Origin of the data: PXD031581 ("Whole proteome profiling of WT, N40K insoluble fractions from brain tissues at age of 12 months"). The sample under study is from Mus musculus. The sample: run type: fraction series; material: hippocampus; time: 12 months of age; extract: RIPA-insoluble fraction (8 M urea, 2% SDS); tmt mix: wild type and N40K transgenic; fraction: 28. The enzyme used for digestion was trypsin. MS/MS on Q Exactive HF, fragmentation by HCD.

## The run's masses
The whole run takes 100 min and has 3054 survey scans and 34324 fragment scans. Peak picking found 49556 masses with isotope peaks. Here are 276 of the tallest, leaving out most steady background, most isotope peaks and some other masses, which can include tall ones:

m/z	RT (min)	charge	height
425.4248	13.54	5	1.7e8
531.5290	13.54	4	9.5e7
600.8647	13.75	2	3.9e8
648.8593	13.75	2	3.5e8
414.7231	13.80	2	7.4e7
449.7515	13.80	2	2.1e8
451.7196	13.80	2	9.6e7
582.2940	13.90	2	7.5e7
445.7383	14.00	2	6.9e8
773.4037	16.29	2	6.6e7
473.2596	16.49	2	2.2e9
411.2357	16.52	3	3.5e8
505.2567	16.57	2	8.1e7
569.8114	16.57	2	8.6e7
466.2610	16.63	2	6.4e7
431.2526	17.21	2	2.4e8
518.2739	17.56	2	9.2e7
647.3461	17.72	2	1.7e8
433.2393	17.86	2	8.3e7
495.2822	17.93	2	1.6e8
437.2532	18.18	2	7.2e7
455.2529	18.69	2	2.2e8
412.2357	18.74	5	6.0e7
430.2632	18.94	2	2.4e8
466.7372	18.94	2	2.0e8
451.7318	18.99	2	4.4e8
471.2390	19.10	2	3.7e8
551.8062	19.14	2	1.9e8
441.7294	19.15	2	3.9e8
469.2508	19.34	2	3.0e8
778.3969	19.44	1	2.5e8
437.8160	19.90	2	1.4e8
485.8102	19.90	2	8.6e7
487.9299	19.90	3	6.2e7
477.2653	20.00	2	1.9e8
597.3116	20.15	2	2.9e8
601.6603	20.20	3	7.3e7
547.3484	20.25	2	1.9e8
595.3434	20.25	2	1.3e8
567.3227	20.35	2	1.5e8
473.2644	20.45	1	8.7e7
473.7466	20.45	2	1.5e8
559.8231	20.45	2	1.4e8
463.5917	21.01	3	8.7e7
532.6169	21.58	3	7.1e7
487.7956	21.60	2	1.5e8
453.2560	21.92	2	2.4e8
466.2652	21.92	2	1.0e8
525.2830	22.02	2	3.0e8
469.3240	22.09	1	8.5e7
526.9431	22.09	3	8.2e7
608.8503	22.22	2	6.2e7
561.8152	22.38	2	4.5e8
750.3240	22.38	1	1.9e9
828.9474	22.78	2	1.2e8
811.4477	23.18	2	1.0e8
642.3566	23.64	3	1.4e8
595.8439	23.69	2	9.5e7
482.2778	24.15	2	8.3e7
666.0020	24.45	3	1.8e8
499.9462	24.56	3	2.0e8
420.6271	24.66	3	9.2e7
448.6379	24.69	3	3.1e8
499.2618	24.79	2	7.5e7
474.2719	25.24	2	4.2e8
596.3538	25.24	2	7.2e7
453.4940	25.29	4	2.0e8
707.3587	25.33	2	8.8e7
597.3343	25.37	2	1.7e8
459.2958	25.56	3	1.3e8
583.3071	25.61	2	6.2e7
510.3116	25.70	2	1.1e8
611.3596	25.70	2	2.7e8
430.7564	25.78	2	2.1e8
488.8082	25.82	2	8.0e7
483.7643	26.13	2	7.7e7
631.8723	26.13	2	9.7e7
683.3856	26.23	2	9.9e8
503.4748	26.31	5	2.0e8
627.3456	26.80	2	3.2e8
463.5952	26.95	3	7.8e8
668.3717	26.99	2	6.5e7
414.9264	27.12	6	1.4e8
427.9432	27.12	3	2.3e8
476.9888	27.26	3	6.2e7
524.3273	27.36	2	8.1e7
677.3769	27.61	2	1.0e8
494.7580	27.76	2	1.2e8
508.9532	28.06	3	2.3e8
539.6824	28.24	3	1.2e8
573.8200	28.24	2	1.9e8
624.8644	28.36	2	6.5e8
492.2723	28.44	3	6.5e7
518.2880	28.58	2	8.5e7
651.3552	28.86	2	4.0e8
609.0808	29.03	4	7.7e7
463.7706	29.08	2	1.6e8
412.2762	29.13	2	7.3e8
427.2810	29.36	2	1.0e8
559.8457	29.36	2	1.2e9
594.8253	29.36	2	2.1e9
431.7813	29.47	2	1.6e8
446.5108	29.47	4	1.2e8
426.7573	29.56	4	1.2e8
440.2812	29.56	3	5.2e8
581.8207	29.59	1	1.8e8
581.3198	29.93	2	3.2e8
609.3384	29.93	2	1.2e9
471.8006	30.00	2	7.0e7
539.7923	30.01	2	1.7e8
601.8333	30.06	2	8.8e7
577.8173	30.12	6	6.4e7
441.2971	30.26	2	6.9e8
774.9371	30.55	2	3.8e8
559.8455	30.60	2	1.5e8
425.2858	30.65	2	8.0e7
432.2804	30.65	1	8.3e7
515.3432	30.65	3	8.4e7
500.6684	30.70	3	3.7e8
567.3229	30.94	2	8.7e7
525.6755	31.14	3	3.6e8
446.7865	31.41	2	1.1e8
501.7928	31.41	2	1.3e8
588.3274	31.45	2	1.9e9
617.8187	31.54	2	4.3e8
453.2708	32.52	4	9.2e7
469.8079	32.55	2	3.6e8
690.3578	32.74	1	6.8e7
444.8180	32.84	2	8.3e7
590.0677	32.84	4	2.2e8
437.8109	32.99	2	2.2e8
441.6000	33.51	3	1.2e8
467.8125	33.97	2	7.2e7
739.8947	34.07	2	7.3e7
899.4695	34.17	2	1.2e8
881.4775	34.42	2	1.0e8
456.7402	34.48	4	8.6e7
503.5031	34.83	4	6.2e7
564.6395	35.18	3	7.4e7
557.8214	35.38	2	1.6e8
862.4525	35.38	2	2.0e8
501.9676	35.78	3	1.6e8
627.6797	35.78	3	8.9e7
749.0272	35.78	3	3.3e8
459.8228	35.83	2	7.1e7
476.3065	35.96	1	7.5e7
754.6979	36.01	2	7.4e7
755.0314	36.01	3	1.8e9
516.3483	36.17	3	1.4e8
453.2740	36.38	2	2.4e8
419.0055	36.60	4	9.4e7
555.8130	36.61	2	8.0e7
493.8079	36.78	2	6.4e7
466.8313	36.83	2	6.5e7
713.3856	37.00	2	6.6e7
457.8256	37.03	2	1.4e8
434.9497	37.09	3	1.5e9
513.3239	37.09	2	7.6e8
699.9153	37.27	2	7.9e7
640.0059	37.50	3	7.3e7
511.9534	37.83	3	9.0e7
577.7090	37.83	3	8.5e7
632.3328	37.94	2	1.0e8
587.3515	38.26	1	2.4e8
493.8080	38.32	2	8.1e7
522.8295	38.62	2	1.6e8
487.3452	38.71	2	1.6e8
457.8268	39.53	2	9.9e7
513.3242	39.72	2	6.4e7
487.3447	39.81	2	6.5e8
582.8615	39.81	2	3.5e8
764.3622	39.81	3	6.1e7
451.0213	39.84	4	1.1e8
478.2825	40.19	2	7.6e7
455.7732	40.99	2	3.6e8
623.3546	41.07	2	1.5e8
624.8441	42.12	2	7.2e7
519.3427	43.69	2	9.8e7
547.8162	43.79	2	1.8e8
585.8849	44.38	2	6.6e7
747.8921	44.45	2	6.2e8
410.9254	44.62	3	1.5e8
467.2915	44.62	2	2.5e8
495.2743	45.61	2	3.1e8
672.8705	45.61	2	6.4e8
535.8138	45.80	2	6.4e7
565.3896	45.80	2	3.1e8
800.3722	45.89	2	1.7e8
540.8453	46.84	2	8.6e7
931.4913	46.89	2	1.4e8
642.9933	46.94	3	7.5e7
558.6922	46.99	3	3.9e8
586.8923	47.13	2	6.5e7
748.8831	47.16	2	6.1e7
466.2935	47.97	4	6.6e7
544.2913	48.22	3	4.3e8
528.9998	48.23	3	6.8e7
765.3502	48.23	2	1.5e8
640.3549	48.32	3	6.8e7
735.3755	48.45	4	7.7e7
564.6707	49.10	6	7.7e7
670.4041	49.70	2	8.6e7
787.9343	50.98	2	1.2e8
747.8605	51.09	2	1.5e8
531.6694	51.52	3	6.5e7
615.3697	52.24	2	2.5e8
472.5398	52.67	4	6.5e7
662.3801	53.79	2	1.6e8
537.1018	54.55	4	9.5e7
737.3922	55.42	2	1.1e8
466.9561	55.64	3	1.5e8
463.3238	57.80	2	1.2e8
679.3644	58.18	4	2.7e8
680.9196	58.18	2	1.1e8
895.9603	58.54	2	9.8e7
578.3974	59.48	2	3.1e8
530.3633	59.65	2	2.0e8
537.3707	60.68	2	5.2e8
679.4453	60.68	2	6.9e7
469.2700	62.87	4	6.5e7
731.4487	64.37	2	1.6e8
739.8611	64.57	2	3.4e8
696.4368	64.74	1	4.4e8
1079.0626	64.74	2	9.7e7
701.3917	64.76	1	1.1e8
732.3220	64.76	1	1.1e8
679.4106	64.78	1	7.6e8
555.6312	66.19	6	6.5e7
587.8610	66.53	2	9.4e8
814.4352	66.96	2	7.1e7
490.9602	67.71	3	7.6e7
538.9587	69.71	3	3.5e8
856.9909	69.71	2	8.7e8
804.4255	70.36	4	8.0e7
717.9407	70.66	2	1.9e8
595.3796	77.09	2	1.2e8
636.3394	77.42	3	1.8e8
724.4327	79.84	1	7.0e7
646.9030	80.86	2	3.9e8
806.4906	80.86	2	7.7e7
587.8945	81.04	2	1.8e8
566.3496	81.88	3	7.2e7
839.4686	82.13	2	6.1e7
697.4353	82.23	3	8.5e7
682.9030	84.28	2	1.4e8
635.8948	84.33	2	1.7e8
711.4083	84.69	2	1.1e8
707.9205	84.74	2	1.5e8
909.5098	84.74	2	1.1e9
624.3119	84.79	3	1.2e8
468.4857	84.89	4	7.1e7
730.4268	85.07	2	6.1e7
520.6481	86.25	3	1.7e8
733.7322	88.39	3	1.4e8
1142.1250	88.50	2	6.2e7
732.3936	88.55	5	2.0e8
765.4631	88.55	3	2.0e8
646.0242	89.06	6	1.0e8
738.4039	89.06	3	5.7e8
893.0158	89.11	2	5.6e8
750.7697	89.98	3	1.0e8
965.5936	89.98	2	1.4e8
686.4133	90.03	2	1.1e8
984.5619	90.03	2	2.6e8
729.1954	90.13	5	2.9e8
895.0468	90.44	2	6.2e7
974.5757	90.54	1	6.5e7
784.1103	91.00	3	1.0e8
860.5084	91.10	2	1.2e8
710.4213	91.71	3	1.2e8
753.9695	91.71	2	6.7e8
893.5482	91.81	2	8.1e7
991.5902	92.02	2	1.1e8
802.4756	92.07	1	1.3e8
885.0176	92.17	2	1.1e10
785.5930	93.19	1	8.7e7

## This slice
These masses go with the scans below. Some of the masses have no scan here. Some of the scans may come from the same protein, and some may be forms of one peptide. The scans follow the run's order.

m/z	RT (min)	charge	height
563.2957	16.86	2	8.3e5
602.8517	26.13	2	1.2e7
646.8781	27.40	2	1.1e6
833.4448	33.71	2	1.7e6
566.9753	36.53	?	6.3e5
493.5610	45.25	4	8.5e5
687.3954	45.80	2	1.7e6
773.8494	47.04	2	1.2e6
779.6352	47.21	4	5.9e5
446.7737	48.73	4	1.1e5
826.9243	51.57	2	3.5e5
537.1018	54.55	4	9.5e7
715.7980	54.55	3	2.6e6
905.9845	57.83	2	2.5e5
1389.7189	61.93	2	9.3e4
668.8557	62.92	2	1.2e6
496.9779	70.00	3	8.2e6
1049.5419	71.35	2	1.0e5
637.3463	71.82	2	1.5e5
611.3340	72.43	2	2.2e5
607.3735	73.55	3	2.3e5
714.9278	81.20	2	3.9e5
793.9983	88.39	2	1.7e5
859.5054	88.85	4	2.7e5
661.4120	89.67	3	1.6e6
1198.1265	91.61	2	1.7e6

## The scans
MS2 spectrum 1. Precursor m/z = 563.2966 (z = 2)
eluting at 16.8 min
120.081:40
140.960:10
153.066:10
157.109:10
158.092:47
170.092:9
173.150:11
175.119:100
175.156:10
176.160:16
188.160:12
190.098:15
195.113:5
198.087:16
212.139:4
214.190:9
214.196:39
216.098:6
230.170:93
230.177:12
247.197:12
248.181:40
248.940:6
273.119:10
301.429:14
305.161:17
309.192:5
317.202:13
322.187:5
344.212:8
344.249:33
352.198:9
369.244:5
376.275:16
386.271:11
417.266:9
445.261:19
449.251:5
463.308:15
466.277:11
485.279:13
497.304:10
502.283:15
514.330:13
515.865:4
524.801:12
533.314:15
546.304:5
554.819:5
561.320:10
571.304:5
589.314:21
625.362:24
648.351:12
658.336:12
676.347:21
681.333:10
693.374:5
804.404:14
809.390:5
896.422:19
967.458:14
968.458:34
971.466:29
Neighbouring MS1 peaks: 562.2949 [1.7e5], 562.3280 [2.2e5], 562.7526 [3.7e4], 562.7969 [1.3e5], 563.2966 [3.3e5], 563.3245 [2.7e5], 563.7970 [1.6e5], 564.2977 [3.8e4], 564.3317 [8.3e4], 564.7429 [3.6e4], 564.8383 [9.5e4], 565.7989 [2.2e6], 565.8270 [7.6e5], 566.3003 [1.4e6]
Putative IDs:
1. [+229.1629]-SQGSSQFR - 0.99
From: Serine/threonine-protein phosphatase 2A 56 kDa regulatory subunit alpha isoform (Ppp2r5a, Q6PD03)
Peak identities: {"y1": 175.119, "whole tag": 230.170, "y1-17": 158.092, "Imm-F": 120.081, "b5": 676.347, "b4": 589.314, "b2": 445.261, "y2-17": 305.161, "b3": 502.283, "b6": 804.404, "b1": 317.202, "b5-18": 658.336, "a5": 648.351, "a4": 561.320, "internal QGS": 273.119, "y1-18": 157.109, "y6": 681.333, "a2": 417.266, "b4-18": 571.304, "y7": 809.390, "y2": 322.187}

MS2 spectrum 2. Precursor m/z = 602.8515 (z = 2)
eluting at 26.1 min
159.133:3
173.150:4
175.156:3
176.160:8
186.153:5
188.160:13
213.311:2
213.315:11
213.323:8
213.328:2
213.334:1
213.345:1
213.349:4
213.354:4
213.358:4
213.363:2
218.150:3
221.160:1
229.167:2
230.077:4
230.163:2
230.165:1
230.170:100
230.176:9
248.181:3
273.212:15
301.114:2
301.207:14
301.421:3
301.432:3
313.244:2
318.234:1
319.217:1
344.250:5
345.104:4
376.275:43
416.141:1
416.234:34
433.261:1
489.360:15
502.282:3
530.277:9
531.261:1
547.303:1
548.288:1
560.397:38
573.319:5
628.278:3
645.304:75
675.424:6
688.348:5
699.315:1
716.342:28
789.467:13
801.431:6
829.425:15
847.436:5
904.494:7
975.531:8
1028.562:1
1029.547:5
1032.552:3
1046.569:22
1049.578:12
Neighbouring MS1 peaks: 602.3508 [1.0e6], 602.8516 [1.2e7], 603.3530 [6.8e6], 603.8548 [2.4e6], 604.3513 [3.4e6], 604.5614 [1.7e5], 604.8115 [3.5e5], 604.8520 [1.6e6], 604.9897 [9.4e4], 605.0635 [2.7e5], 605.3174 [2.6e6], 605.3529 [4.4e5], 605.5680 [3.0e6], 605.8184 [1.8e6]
Putative IDs:
1. [+229.1629]-ADNDALK[+229.1629] - 0.99
From: RAS guanyl-releasing protein 1 (Rasgrp1, Q9Z1S3)
Peak identities: {"whole tag": 230.170, "b4": 645.304, "y1": 376.275, "y3": 560.397, "b2": 416.234, "b5": 716.342, "a1": 273.212, "b6": 829.425, "y2": 489.360, "b1": 301.207, "y5": 789.467, "b3": 530.277, "y6": 904.494, "a6": 801.431, "y4": 675.424, "a5": 688.348, "internal DND": 345.104, "internal DN": 230.077, "a3": 502.282, "b4-17": 628.278, "internal NDA": 301.114, "internal DNDA": 416.141, "b5-17": 699.315}

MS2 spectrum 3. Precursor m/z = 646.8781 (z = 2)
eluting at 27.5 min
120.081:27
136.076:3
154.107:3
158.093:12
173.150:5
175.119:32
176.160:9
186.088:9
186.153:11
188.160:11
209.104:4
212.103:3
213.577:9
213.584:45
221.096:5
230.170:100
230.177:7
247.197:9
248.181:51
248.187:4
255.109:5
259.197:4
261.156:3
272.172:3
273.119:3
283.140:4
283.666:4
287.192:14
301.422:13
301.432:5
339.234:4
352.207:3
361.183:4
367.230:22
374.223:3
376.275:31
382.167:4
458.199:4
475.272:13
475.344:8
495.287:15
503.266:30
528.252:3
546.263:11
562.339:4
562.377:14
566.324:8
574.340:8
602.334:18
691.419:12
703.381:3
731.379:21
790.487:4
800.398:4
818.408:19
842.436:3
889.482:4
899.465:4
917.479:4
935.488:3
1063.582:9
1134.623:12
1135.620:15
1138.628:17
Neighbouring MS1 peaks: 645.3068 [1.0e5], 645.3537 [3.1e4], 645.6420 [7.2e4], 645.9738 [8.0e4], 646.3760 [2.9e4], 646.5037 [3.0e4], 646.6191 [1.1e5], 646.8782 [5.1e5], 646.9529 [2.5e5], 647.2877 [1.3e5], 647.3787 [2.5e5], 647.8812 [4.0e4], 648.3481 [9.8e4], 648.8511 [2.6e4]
Putative IDs:
1. [+229.1629]-GSEVESVK[+229.1629] - 0.99
From: cAMP-dependent protein kinase catalytic subunit beta (Prkacb, P68181)
Peak identities: {"whole tag": 230.170, "y1": 376.275, "b3": 503.266, "b5": 731.379, "b6": 818.408, "b4": 602.334, "b1": 287.192, "y3": 562.377, "a3": 475.272, "y4": 691.419, "a4": 574.340, "y2": 475.344, "b6-18": 800.398, "b7-18": 899.465, "a1": 259.197, "a7": 889.482, "y5": 790.487, "b7": 917.479, "b2": 374.223, "a5": 703.381}

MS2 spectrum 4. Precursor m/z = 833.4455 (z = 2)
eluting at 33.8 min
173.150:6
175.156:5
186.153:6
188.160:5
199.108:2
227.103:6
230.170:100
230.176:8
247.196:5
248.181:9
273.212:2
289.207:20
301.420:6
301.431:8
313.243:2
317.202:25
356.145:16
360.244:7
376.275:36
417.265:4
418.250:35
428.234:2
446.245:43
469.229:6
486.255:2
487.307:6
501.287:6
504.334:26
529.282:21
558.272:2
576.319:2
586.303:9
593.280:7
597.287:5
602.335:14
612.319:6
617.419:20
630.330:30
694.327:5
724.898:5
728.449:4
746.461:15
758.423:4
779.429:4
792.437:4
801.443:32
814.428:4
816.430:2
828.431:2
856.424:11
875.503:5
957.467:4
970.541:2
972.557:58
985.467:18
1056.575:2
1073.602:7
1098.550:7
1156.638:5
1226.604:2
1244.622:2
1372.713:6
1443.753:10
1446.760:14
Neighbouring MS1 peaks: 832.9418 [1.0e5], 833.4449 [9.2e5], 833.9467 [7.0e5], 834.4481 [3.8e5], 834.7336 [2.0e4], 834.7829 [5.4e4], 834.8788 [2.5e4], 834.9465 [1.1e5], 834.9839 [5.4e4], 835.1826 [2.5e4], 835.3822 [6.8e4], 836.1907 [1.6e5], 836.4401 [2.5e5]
Putative IDs:
1. [+229.1629]-SEM[+15.9949]TPEELQK[+229.1629] - 0.99
From: Small nuclear ribonucleoprotein Sm D2 (Snrpd2, P62317)
Peak identities: {"whole tag": 230.170, "y6": 972.557, "b2": 446.245, "y1": 376.275, "a2": 418.250, "parent-64(2+)": 801.443, "b4-64": 630.330, "y2": 504.334, "b1": 317.202, "b3-64": 529.282, "a1": 289.207, "y3": 617.419, "b7-64": 985.467, "internal PEE": 356.145, "y4": 746.461, "b6-64": 856.424, "b8-64": 1098.550, "y7": 1073.602, "b3": 593.280, "internal PE": 227.103, "internal PEEL": 469.229, "y2-17": 487.307, "y8-64": 1156.638, "b4": 694.327, "internal PEELQ": 597.287, "y5": 875.503, "y4-18": 728.449, "b9-64": 1226.604, "internal TP": 199.108, "y7-17": 1056.575, "b2-18": 428.234}

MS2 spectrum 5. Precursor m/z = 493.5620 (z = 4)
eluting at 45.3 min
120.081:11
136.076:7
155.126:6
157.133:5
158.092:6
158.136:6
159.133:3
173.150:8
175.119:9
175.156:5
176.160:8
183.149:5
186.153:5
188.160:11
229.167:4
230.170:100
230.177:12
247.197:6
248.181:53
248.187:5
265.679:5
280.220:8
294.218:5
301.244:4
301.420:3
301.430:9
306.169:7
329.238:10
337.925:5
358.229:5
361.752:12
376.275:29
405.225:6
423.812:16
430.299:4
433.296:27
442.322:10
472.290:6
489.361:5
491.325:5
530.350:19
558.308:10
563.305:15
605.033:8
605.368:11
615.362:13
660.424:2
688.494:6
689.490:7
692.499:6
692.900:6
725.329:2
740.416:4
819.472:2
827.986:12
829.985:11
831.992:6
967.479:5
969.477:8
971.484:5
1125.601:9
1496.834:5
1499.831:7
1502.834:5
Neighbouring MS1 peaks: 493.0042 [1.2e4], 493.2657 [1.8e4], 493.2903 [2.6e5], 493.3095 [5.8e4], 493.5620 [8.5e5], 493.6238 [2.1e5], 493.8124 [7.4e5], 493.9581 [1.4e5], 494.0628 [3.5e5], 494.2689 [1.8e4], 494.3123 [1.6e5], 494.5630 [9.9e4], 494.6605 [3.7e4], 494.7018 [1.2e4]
Putative IDs:
1. [+229.1629]-K[+229.1629]YMEDLK[+229.1629]K[+229.1629] - 0.85
From: Glucose 1,6-bisphosphate synthase (Pgm2l1, Q8CAA7)
Peak identities: {"whole tag": 230.170, "y1": 376.275, "y3(2+)": 423.812, "b5(2+)": 563.305, "b5": 1125.601, "Imm-Y": 136.076, "y7(2+)": 692.900, "b1(2+)": 294.218}

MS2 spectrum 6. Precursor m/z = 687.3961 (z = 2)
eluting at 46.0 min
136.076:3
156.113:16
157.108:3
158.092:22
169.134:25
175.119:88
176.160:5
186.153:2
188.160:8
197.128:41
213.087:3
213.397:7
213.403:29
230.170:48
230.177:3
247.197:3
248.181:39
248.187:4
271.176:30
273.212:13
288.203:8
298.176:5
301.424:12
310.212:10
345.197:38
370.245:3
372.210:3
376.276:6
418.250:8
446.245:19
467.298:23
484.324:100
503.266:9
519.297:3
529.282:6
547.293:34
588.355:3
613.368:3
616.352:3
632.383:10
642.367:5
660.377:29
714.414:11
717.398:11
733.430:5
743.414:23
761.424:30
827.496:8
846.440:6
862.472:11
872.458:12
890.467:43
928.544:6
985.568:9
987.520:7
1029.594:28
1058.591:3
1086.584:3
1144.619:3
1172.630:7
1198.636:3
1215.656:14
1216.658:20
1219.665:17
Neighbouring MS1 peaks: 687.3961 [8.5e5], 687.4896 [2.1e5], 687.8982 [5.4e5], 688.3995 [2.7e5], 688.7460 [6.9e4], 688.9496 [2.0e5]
Putative IDs:
1. [+229.1629]-DTTLTEPVIR - 0.99
From: Serine/threonine-protein phosphatase 2A 56 kDa regulatory subunit alpha isoform (Ppp2r5a, Q6PD03)
Peak identities: {"y4": 484.324, "y1": 175.119, "whole tag": 230.170, "b6": 890.467, "internal PV": 197.128, "b1": 345.197, "b3": 547.293, "b5": 761.424, "y2-17": 271.176, "b4": 660.377, "y9": 1029.594, "internal PV-28": 169.134, "y4-17": 467.298, "b5-18": 743.414, "y1-17": 158.092, "b2": 446.245, "b6-18": 872.458, "a6": 862.472, "y6": 714.414, "a4": 632.383, "internal PVI": 310.212, "y2": 288.203, "a2": 418.250, "y7": 827.496, "b7": 987.520, "y8": 928.544, "b3-18": 529.282, "b4-18": 642.367, "a5": 733.430, "y1-18": 157.108, "y3-17": 370.245, "y5": 613.368, "a3": 519.297, "b8": 1086.584, "a8": 1058.591}

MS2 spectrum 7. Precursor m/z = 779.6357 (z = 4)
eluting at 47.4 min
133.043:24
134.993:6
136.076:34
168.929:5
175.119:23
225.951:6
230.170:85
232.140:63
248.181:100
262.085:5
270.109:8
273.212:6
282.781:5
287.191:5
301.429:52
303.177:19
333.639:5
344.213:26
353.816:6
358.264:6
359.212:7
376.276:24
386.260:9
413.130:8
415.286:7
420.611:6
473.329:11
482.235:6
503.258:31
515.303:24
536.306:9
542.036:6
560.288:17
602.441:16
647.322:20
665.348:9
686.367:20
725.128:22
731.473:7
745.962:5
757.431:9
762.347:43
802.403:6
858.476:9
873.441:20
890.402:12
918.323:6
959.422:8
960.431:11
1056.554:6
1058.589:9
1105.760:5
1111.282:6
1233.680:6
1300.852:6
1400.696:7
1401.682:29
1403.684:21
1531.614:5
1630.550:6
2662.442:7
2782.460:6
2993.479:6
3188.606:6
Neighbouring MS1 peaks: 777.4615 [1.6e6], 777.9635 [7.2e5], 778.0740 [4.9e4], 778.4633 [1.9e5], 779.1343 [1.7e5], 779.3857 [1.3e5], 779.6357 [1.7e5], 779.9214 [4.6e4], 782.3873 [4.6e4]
Putative IDs: no peptide assigned
Several fragments fit a peptide of similar m/z: [+229.1629]-GVEIETISPGDGR [z=2] - y1 175.119, y2 232.140, b2 386.260, b3 515.303, b5 757.431, y8 802.403, b6 858.476, b8 1058.589

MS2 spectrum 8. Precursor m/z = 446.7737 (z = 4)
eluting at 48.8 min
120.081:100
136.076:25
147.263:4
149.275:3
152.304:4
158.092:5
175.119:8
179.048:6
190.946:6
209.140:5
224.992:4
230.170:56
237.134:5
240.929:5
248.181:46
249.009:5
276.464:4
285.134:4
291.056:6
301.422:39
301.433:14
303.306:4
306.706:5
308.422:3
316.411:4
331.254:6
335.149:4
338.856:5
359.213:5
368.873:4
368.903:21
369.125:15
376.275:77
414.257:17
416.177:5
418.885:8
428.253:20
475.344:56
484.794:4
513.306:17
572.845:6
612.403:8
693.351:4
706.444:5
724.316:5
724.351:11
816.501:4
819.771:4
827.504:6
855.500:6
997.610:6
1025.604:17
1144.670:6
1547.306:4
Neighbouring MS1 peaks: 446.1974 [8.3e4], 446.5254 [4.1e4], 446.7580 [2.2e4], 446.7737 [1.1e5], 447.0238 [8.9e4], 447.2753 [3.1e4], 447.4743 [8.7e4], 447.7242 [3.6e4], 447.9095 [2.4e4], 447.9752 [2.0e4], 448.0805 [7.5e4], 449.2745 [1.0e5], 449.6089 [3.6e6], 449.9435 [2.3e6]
Putative IDs:
1. [+229.1629]-RNGLGQLGFHVK[+229.1629] - 0.99
From: Signal-induced proliferation-associated 1-like protein 3 (Sipa1l3, G3X9J0)
Peak identities: {"Imm-F": 120.081, "y1": 376.275, "y2": 475.344, "whole tag": 230.170, "b6(2+)": 428.253, "b8(2+)": 513.306, "b8": 1025.604, "y3": 612.403, "a8": 997.610, "a6": 827.504, "b6": 855.500, "internal HV-28": 209.140, "y3(2+)": 306.706, "internal HV": 237.134, "internal FH": 285.134, "b7(2+)": 484.794}

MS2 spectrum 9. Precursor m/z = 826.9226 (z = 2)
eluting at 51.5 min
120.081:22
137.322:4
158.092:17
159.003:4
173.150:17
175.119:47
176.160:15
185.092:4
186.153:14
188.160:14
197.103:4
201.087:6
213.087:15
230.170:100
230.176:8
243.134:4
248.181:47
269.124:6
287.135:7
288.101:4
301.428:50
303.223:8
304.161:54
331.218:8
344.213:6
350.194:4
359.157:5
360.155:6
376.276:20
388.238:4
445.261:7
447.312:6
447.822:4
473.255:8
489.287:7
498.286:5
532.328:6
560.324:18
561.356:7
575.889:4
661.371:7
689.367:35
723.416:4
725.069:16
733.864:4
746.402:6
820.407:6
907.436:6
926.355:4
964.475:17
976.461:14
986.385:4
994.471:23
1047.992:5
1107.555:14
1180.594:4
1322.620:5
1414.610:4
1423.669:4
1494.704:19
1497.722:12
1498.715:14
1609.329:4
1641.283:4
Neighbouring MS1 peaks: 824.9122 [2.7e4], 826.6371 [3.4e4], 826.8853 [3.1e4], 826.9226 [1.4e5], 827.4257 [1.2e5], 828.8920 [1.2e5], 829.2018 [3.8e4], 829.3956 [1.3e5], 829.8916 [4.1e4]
Putative IDs:
1. [+229.1629]-TGTAEMSSILEER - 0.99
From: ATP synthase F(1) complex subunit alpha, mitochondrial (Atp5f1a, Q03265)
Peak identities: {"whole tag": 230.170, "y2": 304.161, "y1": 175.119, "b5": 689.367, "b8": 994.471, "b4": 560.324, "y8": 964.475, "y1-17": 158.092, "b8-18": 976.461, "b9": 1107.555, "b1": 331.218, "a1": 303.223, "b3": 489.287, "a5": 661.371, "y2-17": 287.135, "y6": 746.402, "a4": 532.328, "b6": 820.407, "b7": 907.436, "y12": 1322.620, "internal GTAE": 359.157, "b2": 388.238}

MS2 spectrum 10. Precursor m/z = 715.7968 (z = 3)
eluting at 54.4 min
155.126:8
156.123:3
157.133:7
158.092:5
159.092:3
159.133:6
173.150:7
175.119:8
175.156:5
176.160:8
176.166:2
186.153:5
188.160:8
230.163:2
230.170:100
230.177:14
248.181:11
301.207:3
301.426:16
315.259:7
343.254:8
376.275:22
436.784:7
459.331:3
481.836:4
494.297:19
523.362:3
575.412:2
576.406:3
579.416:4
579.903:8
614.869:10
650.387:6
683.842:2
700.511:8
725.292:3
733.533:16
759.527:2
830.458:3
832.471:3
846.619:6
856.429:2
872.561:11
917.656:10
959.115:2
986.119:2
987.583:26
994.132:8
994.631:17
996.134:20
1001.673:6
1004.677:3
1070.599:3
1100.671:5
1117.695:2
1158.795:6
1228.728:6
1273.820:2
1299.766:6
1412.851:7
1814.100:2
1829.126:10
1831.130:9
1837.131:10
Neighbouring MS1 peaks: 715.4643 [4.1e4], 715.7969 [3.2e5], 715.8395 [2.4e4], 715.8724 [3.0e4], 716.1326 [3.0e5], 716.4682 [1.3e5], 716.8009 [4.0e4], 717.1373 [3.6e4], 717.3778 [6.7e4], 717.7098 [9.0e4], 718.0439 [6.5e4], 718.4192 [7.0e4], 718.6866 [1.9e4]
Putative IDs:
1. [+229.1629]-LK[+229.1629]GDDLQAIK[+229.1629]K[+229.1629] - 0.99
From: Heterogeneous nuclear ribonucleoproteins C1/C2 (Hnrnpc, Q9Z204)
Peak identities: {"whole tag": 230.170, "b5": 987.583, "y1": 376.275, "b5(2+)": 494.297, "y2": 733.533, "b4": 872.561, "b7(2+)": 614.869, "y4": 917.656, "b1": 343.254, "b2": 700.511, "y6(2+)": 579.903, "b4(2+)": 436.784, "a1": 315.259, "b9": 1412.851, "y6": 1158.795, "b8(2+)": 650.387, "b7": 1228.728, "y3": 846.619, "b8": 1299.766, "b6": 1100.671, "y4(2+)": 459.331, "y5(2+)": 523.362, "y7": 1273.820}

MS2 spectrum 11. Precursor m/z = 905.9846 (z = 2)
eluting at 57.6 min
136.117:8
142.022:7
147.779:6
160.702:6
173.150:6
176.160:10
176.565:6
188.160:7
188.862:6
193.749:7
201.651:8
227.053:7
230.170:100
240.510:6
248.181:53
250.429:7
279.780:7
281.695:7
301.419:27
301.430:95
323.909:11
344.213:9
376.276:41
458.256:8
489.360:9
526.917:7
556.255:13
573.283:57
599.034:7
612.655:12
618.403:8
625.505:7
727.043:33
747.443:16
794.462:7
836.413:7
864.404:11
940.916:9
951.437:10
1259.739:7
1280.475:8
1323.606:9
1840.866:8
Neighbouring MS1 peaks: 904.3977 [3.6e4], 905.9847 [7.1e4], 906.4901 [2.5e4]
Putative IDs:
1. [+229.1629]-NNDYQSIEELK[+229.1629] - 0.99
From: Bromodomain-containing protein 7 (Brd7, O88665)
Peak identities: {"whole tag": 230.170, "b3": 573.283, "y1": 376.276, "y4": 747.443, "b3-17": 556.255, "b5": 864.404, "b6": 951.437, "y2": 489.360, "b1": 344.213, "b2": 458.256, "y3": 618.403, "a5": 836.413}

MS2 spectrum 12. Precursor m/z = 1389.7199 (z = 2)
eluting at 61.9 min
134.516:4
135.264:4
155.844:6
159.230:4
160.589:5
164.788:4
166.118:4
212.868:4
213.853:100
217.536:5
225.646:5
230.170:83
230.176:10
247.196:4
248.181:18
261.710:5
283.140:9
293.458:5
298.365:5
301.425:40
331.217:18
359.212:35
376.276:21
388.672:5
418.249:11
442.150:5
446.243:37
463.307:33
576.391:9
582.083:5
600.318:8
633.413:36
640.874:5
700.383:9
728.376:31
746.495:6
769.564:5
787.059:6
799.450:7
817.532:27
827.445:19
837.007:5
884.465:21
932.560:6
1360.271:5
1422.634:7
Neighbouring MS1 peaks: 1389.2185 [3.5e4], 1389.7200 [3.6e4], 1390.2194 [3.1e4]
Putative IDs:
1. [+229.1629]-ESPGQVGVSETENSSQDALGLSK[+229.1629] with an M+1 precursor - 0.98
From: Liprin-alpha 1 (Ppfia1, B8QI33)
Peak identities: {"whole tag": 230.170, "b2": 446.243, "y4": 633.413, "b1": 359.212, "y2": 463.307, "b5": 728.376, "y6": 817.532, "b7": 884.465, "y1": 376.276, "b6": 827.445, "a1": 331.217, "a2": 418.249, "internal PGQ": 283.140, "y3": 576.391, "a5": 700.383, "b4": 600.318, "a6": 799.450, "y5": 746.495, "y7": 932.560}

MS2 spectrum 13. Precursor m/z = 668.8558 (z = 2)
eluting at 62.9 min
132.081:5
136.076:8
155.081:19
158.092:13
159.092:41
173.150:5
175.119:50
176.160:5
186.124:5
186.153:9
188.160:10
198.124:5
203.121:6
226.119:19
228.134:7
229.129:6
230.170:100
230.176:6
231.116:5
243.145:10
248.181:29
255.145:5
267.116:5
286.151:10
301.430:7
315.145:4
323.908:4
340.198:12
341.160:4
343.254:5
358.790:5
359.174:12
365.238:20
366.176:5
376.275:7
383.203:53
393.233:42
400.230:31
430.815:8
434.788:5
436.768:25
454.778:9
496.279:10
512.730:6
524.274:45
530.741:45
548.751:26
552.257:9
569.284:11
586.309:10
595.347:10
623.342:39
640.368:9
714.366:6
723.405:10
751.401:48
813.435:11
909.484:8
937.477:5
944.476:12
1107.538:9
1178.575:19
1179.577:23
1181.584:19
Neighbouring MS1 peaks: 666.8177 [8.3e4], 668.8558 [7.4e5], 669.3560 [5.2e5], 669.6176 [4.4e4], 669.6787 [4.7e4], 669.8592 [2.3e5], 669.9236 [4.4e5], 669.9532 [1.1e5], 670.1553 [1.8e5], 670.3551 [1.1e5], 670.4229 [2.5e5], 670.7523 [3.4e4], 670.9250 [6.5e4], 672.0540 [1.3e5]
Putative IDs:
1. [+229.1629]-YMVQWPGAR - 0.99
From: Constitutive coactivator of PPAR-gamma-like protein 1 (FAM120A, Q6A0A9)
Peak identities: {"whole tag": 230.170, "y4-17": 383.203, "y1": 175.119, "b4": 751.401, "b2": 524.274, "b1": 393.233, "Imm-W": 159.092, "b3": 623.342, "y4": 400.230, "a1": 365.238, "internal PG": 155.081, "internal PGA": 226.119, "y1-17": 158.092, "y8": 944.476, "internal MVQ": 359.174, "y7": 813.435, "y5-17": 569.284, "a3": 595.347, "a2": 496.279, "a4": 723.405, "y3-17": 286.151, "y5": 586.309, "Imm-Y": 136.076, "a5": 909.484, "internal VQ": 228.134, "internal MV-28": 203.121, "y6": 714.366, "y2-17": 229.129, "b5": 937.477, "internal MV": 231.116, "internal WPG": 341.160, "internal QW": 315.145}

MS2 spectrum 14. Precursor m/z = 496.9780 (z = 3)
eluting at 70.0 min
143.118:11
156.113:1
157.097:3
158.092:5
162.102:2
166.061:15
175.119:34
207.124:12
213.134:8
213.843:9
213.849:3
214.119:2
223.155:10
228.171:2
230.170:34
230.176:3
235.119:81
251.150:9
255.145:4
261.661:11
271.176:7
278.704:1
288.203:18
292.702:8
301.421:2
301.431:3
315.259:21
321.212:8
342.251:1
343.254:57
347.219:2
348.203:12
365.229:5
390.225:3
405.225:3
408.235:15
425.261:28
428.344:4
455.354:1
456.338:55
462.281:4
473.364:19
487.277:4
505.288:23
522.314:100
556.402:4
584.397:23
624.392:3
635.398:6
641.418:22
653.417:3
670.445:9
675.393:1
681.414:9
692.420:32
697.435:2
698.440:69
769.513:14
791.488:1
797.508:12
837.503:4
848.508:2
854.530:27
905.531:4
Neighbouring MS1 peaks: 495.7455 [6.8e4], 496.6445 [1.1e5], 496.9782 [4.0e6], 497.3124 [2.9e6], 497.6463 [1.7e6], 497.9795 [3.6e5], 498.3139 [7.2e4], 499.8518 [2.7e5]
Putative IDs:
1. [+229.1629]-ILQGGVGIPHIR - 0.99
From: Casein kinase I isoform alpha (Csnk1a1, Q8BK63)
Peak identities: {"y4": 522.314, "internal PH": 235.119, "b5": 698.440, "b1": 343.254, "b2": 456.338, "y1": 175.119, "whole tag": 230.170, "y6": 692.420, "y3": 425.261, "b7": 854.530, "b3": 584.397, "y4-17": 505.288, "b4": 641.418, "a1": 315.259, "y2": 288.203, "y3-17": 408.235, "a6": 769.513, "internal IPH": 348.203, "internal PH-28": 207.124, "b6": 797.508, "y4(2+)": 261.661, "internal HI-28": 223.155, "internal HI": 251.150, "b5-17": 681.414, "a5": 670.445, "y3(2+)": 213.134, "y2-17": 271.176, "y5": 635.398, "y1-17": 158.092, "a3": 556.402, "y9": 905.531, "a2": 428.344, "b7-17": 837.503, "b4-17": 624.392, "internal GV": 157.097, "internal GIPH": 405.225, "internal GGV": 214.119, "y8": 848.508, "y6-17": 675.393, "y7": 791.488}

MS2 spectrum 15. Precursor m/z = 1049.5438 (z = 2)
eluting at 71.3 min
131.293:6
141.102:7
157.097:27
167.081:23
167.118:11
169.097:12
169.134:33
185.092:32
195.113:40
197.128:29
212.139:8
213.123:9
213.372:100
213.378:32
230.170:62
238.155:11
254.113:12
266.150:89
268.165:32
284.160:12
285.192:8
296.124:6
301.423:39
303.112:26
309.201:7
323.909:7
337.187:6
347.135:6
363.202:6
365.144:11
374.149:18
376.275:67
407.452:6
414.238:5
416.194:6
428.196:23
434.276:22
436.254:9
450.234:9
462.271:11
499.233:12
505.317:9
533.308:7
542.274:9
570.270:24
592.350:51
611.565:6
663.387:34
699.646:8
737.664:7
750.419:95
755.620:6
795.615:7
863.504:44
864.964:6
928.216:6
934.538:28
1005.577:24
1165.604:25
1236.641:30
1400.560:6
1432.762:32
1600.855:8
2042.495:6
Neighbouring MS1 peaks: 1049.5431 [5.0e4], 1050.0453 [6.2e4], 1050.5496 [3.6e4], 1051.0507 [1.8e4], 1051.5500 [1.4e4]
Putative IDs:
1. [+42.0106]-SSPSPPAPVAC[+57.0215]AAISASEK[+229.1629] - 0.99
From: Serine/threonine-protein phosphatase 2A 56 kDa regulatory subunit alpha isoform (Ppp2r5a, Q6PD03)
Peak identities: {"y5": 750.419, "internal PPA": 266.150, "y1": 376.275, "whole tag": 230.170, "y3": 592.350, "y6": 863.504, "y4": 663.387, "internal APV": 268.165, "y12": 1432.762, "y10": 1236.641, "y7": 934.538, "internal AC[+57.0215]A": 303.112, "y9": 1165.604, "internal PVAC[+57.0215]AA": 570.270, "y8": 1005.577, "internal PVAC[+57.0215]": 428.196, "internal AC[+57.0215]AA": 374.149, "internal PVAC[+57.0215]A": 499.233, "internal PPAPV": 462.271, "y2": 505.317, "internal PSPPA": 450.234, "internal PAPVA": 436.254, "y14": 1600.855, "internal PPAPVA": 533.308, "internal C[+57.0215]AAI": 416.194, "b3-18": 296.124, "internal PPAP": 363.202}

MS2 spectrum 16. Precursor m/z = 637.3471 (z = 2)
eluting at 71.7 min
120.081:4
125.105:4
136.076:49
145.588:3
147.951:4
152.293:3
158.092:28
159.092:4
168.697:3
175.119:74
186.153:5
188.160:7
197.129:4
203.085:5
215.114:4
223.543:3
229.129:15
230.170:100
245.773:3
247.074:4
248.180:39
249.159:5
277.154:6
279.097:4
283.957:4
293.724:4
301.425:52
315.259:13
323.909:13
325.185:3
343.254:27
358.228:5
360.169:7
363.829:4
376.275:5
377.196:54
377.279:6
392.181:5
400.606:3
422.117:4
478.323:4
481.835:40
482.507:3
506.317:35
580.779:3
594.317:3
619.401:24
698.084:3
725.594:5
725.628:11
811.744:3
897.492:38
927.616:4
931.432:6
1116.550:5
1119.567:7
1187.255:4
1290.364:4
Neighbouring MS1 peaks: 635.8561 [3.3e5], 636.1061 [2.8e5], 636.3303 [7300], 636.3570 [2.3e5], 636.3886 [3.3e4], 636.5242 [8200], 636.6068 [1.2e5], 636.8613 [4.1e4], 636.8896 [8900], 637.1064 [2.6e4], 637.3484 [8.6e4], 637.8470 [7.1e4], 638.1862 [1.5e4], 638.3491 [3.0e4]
Putative IDs:
1. [+229.1629]-LYLYDMAR - 0.90
From: CST complex subunit TEN1 (Ten1, Q9D7K2)
Peak identities: {"whole tag": 230.170, "y1": 175.119, "y3": 377.196, "Imm-Y": 136.076, "b5": 897.492, "b2": 506.317, "y1-17": 158.092, "b1": 343.254, "b3": 619.401, "y2-17": 229.129, "a1": 315.259, "y3-17": 360.169, "internal YL": 277.154, "y7": 931.432, "internal LYD": 392.181, "internal YL-28": 249.159, "internal MA": 203.085, "a2": 478.323, "internal DM": 247.074, "internal YD": 279.097}

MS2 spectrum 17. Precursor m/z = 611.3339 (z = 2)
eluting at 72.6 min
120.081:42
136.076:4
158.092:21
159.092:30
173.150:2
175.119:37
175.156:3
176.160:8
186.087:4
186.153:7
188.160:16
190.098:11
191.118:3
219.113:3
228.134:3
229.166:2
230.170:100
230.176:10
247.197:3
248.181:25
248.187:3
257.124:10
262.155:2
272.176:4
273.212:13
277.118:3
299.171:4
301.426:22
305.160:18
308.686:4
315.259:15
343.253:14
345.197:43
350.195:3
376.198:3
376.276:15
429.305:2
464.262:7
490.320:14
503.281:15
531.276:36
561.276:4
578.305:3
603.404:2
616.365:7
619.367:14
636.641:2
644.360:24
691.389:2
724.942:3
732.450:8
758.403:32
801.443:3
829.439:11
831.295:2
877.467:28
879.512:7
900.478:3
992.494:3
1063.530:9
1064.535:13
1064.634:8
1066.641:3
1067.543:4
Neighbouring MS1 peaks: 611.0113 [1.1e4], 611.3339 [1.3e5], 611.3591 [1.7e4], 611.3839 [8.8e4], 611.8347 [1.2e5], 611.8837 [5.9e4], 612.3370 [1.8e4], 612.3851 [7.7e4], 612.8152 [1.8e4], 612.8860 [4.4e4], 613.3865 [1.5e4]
Putative IDs:
1. [+229.1629]-DWINAAFR - 0.99
From: Conserved oligomeric Golgi complex subunit 7 (Cog7, Q3UM29)
Peak identities: {"whole tag": 230.170, "b1": 345.197, "Imm-F": 120.081, "y1": 175.119, "b2": 531.276, "b4": 758.403, "Imm-W": 159.092, "y7": 877.467, "b3": 644.360, "y1-17": 158.092, "y2-17": 305.160, "a2": 503.281, "b5": 829.439, "internal NAA": 257.124, "y4": 464.262, "a3": 616.365, "internal INA": 299.171, "y5-17": 561.276, "internal NA": 186.087, "internal AF-28": 191.118, "y5": 578.305, "y3-17": 376.198, "a5": 801.443, "internal AF": 219.113, "b6": 900.478, "internal IN": 228.134, "y6": 691.389}

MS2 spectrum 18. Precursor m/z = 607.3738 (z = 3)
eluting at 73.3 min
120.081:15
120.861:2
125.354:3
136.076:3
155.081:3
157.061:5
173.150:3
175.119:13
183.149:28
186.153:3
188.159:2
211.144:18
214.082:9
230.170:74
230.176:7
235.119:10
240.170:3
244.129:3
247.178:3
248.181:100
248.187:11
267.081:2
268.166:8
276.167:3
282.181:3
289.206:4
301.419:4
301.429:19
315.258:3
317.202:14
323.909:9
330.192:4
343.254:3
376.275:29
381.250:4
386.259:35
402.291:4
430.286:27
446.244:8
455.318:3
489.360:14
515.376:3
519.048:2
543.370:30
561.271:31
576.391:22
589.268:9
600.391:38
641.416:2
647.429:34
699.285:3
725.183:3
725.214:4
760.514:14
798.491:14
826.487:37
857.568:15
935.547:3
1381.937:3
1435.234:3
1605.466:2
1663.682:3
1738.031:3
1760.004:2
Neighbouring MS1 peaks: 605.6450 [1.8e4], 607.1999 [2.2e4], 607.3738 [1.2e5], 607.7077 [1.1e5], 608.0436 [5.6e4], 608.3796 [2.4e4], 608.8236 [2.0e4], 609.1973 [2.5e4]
Putative IDs:
1. [+229.1629]-SLLGPEHPLASLK[+229.1629] - 0.99
From: Constitutive coactivator of PPAR-gamma-like protein 1 (FAM120A, Q6A0A9) (or a close relative)
Peak identities: {"whole tag": 230.170, "b4": 600.391, "b6": 826.487, "y4": 647.429, "b3": 543.370, "y1": 376.275, "b2": 430.286, "y3": 576.391, "y6": 857.568, "y2": 489.360, "a6": 798.491, "b1": 317.202, "y5": 760.514, "internal LGP": 268.166, "a2": 402.291, "a1": 289.206, "internal LLGP": 381.250, "a3": 515.376, "internal PLA": 282.181}

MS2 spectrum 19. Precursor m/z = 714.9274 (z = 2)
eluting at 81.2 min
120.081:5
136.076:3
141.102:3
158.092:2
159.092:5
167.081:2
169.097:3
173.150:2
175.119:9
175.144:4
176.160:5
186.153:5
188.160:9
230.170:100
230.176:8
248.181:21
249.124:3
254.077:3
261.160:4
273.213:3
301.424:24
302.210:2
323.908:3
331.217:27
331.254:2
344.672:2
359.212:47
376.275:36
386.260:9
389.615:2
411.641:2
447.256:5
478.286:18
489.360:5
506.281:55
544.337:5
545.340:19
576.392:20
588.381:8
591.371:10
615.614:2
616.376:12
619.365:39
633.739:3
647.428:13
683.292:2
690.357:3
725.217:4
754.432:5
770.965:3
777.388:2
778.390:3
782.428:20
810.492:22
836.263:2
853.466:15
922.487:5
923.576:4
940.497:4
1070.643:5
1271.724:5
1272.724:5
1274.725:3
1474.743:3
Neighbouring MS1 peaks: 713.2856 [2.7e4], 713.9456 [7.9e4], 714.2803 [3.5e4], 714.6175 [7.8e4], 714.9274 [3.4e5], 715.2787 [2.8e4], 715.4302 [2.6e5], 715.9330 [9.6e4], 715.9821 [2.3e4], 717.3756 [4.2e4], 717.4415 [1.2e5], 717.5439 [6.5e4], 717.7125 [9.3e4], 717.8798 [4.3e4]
Putative IDs:
1. [+229.1629]-EFIYASLK[+229.1629] - 0.99
From: Exocyst complex component 6 (Exoc6, Q8R313)
Peak identities: {"whole tag": 230.170, "b2": 506.281, "b1": 359.212, "b3": 619.365, "y1": 376.275, "a1": 331.217, "y5": 810.492, "y3": 576.392, "b4": 782.428, "a2": 478.286, "b5": 853.466, "y4": 647.428, "a3": 591.371, "b6-18": 922.487, "y2": 489.360, "a4": 754.432, "Imm-F": 120.081, "y7": 1070.643, "b6": 940.497, "y6": 923.576, "internal FI": 261.160, "Imm-Y": 136.076}

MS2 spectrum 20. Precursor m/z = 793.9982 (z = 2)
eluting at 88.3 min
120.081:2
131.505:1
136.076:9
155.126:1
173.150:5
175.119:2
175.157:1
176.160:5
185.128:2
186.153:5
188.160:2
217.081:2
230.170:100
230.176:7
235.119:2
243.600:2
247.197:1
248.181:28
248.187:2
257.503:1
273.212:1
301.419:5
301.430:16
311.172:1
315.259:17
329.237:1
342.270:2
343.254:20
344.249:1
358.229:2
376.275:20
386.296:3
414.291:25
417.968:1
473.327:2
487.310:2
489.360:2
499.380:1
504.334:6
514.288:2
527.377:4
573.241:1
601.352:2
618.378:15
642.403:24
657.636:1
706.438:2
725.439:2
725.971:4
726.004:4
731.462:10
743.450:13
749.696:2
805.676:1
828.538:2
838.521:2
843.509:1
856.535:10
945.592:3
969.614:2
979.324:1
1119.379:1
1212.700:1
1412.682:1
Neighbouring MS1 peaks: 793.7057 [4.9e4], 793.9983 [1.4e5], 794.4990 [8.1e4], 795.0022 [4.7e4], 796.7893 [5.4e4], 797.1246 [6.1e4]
Putative IDs:
1. [+229.1629]-IAIDTIINQK[+229.1629] - 0.80
2. [+229.1629]-IAIDTILNQK[+229.1629] - 0.15
From: ATP synthase F(1) complex subunit alpha, mitochondrial (Atp5f1a, Q03265)
Peak identities (best match): {"whole tag": 230.170, "b2": 414.291, "b4": 642.403, "b1": 343.254, "y1": 376.275, "a1": 315.259, "y3": 618.378, "b5": 743.450, "b6": 856.535, "y4": 731.462, "y2": 504.334, "b3": 527.377, "a2": 386.296, "y6": 945.592, "b7": 969.614, "y3-17": 601.352, "b5-18": 725.439, "a6": 828.538, "b6-18": 838.521, "internal AI": 185.128, "y2-17": 487.310, "internal DT": 217.081, "a3": 499.380}

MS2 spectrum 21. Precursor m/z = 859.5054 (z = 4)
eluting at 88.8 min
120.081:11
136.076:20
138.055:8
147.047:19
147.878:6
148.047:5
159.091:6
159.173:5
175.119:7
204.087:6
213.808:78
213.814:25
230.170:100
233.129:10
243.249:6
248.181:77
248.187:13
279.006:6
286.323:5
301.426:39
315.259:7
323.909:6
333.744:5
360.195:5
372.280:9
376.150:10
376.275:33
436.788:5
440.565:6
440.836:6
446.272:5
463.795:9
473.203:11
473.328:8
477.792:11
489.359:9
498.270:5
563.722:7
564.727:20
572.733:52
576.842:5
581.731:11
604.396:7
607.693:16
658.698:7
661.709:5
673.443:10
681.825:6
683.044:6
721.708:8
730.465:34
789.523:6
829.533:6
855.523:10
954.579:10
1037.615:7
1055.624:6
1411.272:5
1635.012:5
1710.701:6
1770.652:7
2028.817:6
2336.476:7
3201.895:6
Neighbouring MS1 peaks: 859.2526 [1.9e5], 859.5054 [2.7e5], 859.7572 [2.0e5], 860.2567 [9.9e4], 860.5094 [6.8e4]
Putative IDs:
1. [+229.1629]-K[+229.1629]TEHTPPYDVVPSMRPVVLVGPSLK[+229.1629] with an M+1 precursor - 0.90
From: Voltage-dependent L-type calcium channel subunit beta-2 (Cacnb2, Q8CC27)
Peak identities: {"whole tag": 230.170, "y5": 730.465, "y1": 376.275, "Imm-Y": 136.076, "b4(2+)": 477.792, "y4": 673.443, "b4": 954.579, "y2": 489.359, "b5-18": 1037.615, "b5": 1055.624, "a3": 789.523, "y6": 829.533, "b6(2+)": 576.842}

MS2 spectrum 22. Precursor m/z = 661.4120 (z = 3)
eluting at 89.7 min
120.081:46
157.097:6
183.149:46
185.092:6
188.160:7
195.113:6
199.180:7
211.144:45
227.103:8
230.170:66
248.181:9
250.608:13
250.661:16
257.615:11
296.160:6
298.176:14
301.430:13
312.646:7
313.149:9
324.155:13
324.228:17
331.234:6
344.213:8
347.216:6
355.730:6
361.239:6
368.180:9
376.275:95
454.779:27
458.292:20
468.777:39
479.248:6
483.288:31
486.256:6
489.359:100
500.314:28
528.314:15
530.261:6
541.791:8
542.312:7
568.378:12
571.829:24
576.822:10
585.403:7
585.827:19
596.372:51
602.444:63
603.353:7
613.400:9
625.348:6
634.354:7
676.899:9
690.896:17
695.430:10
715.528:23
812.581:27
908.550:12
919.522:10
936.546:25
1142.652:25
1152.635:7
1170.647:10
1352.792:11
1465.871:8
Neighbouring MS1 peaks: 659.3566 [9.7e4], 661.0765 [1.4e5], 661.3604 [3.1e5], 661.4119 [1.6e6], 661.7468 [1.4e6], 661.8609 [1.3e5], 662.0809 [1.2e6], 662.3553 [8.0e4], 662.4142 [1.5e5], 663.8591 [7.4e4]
Putative IDs:
1. [+229.1629]-NRLPPEFSPLIIK[+229.1629] - 0.99
From: Constitutive coactivator of PPAR-gamma-like protein 1 (FAM120A, Q6A0A9)
Peak identities: {"y2": 489.359, "y1": 376.275, "whole tag": 230.170, "y3": 602.444, "b3-17": 596.372, "Imm-F": 120.081, "internal LP-28": 183.149, "internal LP": 211.144, "b6(2+)": 468.777, "b2-17": 483.288, "b2": 500.314, "y5": 812.581, "b6": 936.546, "a8": 1142.652, "y4": 715.528, "b8(2+)": 585.827, "b10(2+)": 690.896, "internal PLI": 324.228, "b2(2+)": 250.661, "internal SPL": 298.176, "internal PPE": 324.155, "a6": 908.550, "y10-17": 1352.792, "b8-18(2+)": 576.822, "b6-17": 919.522, "b8": 1170.647, "y10-17(2+)": 676.899, "b3": 613.400, "b1": 344.213, "internal PE": 227.103, "a3": 585.403, "b9(2+)": 634.354, "b7(2+)": 542.312, "b8-18": 1152.635, "internal PP": 195.113, "b4-17(2+)": 347.216, "internal SP-28": 157.097, "internal SP": 185.092, "b4(2+)": 355.730, "b9-18(2+)": 625.348}

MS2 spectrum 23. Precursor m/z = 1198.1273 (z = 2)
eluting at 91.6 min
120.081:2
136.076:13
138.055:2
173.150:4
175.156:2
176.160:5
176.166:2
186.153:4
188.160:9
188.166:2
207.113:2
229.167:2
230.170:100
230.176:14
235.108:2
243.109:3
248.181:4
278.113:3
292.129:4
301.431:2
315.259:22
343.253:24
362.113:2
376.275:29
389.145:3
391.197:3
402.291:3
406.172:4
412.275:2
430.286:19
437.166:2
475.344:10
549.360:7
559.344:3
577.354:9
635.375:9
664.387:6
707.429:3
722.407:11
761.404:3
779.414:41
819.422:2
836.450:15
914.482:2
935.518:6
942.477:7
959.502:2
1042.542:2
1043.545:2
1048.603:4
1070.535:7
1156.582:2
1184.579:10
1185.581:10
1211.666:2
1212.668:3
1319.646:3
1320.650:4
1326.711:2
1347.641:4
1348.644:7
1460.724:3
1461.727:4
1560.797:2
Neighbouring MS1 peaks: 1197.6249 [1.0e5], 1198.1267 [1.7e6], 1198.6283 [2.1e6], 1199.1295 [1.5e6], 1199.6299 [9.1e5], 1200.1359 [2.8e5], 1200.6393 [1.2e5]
Putative IDs:
1. [+229.1629]-ISFSDYQNYLVNSC[+57.0215]VK[+229.1629] - 0.99
From: RAS guanyl-releasing protein 1 (Rasgrp1, Q9Z1S3)
Peak identities: {"whole tag": 230.170, "b5": 779.414, "y1": 376.275, "b1": 343.253, "a1": 315.259, "b2": 430.286, "y5": 836.450, "Imm-Y": 136.076, "y4": 722.407, "b8 M+1": 1185.581, "y2": 475.344, "b8": 1184.579, "b3": 577.354, "y3": 635.375, "a3": 549.360, "b6": 942.477, "b7": 1070.535, "y6": 935.518, "b4": 664.387, "internal YQN": 406.172, "a9 M+1": 1320.650, "b9": 1347.641, "y7": 1048.603, "internal YQ": 292.129, "b10 M+1": 1461.727, "b5-18": 761.404, "b3-18": 559.344, "a2": 402.291, "b10": 1460.724, "a9": 1319.646, "internal QN": 243.109, "internal NYL": 391.197, "internal NY": 278.113, "a6": 914.482, "internal SF-28": 207.113, "internal SFSD": 437.166, "y5-17": 819.422, "internal SF": 235.108, "Imm-F": 120.081, "a8": 1156.582, "a7": 1042.542, "b2-18": 412.275, "y8": 1211.666, "internal NSC[+57.0215]": 362.113}

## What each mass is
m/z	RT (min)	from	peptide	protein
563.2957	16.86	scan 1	[+229.1629]-SQGSSQFR	Ppp2r5a
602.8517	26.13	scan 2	[+229.1629]-ADNDALK[+229.1629]	Rasgrp1
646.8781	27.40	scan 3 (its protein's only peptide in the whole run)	[+229.1629]-GSEVESVK[+229.1629]	Prkacb (rests on one peptide)
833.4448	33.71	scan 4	[+229.1629]-SEM[+15.9949]TPEELQK[+229.1629]	Snrpd2
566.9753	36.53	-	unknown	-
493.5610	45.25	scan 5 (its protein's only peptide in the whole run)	[+229.1629]-K[+229.1629]YMEDLK[+229.1629]K[+229.1629]	Pgm2l1 (rests on one peptide)
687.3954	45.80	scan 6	[+229.1629]-DTTLTEPVIR	Ppp2r5a
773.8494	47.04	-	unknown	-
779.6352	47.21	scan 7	unknown	-
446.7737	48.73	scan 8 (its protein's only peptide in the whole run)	[+229.1629]-RNGLGQLGFHVK[+229.1629]	Sipa1l3 (rests on one peptide)
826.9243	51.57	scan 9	[+229.1629]-TGTAEMSSILEER	Atp5f1a
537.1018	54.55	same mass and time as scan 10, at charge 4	[+229.1629]-LK[+229.1629]GDDLQAIK[+229.1629]K[+229.1629]	Hnrnpc
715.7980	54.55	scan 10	[+229.1629]-LK[+229.1629]GDDLQAIK[+229.1629]K[+229.1629]	Hnrnpc
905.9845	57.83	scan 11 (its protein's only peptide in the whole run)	[+229.1629]-NNDYQSIEELK[+229.1629]	Brd7 (rests on one peptide)
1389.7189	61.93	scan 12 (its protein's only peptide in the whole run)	[+229.1629]-ESPGQVGVSETENSSQDALGLSK[+229.1629] with an M+1 precursor	Ppfia1 (rests on one peptide)
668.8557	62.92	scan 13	[+229.1629]-YMVQWPGAR	FAM120A
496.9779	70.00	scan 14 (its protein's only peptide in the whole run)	[+229.1629]-ILQGGVGIPHIR	Csnk1a1 (rests on one peptide)
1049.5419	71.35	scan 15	[+42.0106]-SSPSPPAPVAC[+57.0215]AAISASEK[+229.1629]	Ppp2r5a
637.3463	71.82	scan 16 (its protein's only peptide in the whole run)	[+229.1629]-LYLYDMAR	Ten1 (rests on one peptide)
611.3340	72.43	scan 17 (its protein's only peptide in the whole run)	[+229.1629]-DWINAAFR	Cog7 (rests on one peptide)
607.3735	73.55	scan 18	[+229.1629]-SLLGPEHPLASLK[+229.1629]	FAM120A (or a close relative)
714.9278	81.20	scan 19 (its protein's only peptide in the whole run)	[+229.1629]-EFIYASLK[+229.1629]	Exoc6 (rests on one peptide)
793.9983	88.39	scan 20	[+229.1629]-IAIDTIINQK[+229.1629] (I or L uncertain)	Atp5f1a
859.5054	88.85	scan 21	[+229.1629]-K[+229.1629]TEHTPPYDVVPSMRPVVLVGPSLK[+229.1629] with an M+1 precursor	Cacnb2
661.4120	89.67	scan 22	[+229.1629]-NRLPPEFSPLIIK[+229.1629]	FAM120A
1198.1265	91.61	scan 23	[+229.1629]-ISFSDYQNYLVNSC[+57.0215]VK[+229.1629]	Rasgrp1

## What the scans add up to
- Scans 1, 6 and 15: 3 peptides of Serine/threonine-protein phosphatase 2A 56 kDa regulatory subunit alpha isoform (Ppp2r5a, Q6PD03). These scans cover residues 2-20, 38-45 and 303-312 of its 486 residues.
- Scans 2 and 23: 2 peptides of RAS guanyl-releasing protein 1 (Rasgrp1, Q9Z1S3). These scans cover residues 224-239 and 758-764 of its 795 residues.
- Scans 9 and 20: 2 peptides of ATP synthase F(1) complex subunit alpha, mitochondrial (Atp5f1a, Q03265). These scans cover residues 46-58 and 221-230 of its 553 residues.
- Scans 13, 18 and 22: 3 peptides of Constitutive coactivator of PPAR-gamma-like protein 1 (FAM120A, Q6A0A9). These scans cover residues 256-268, 629-641 and 719-727 of its 1112 residues. 1 of the peptides could also come from a close relative.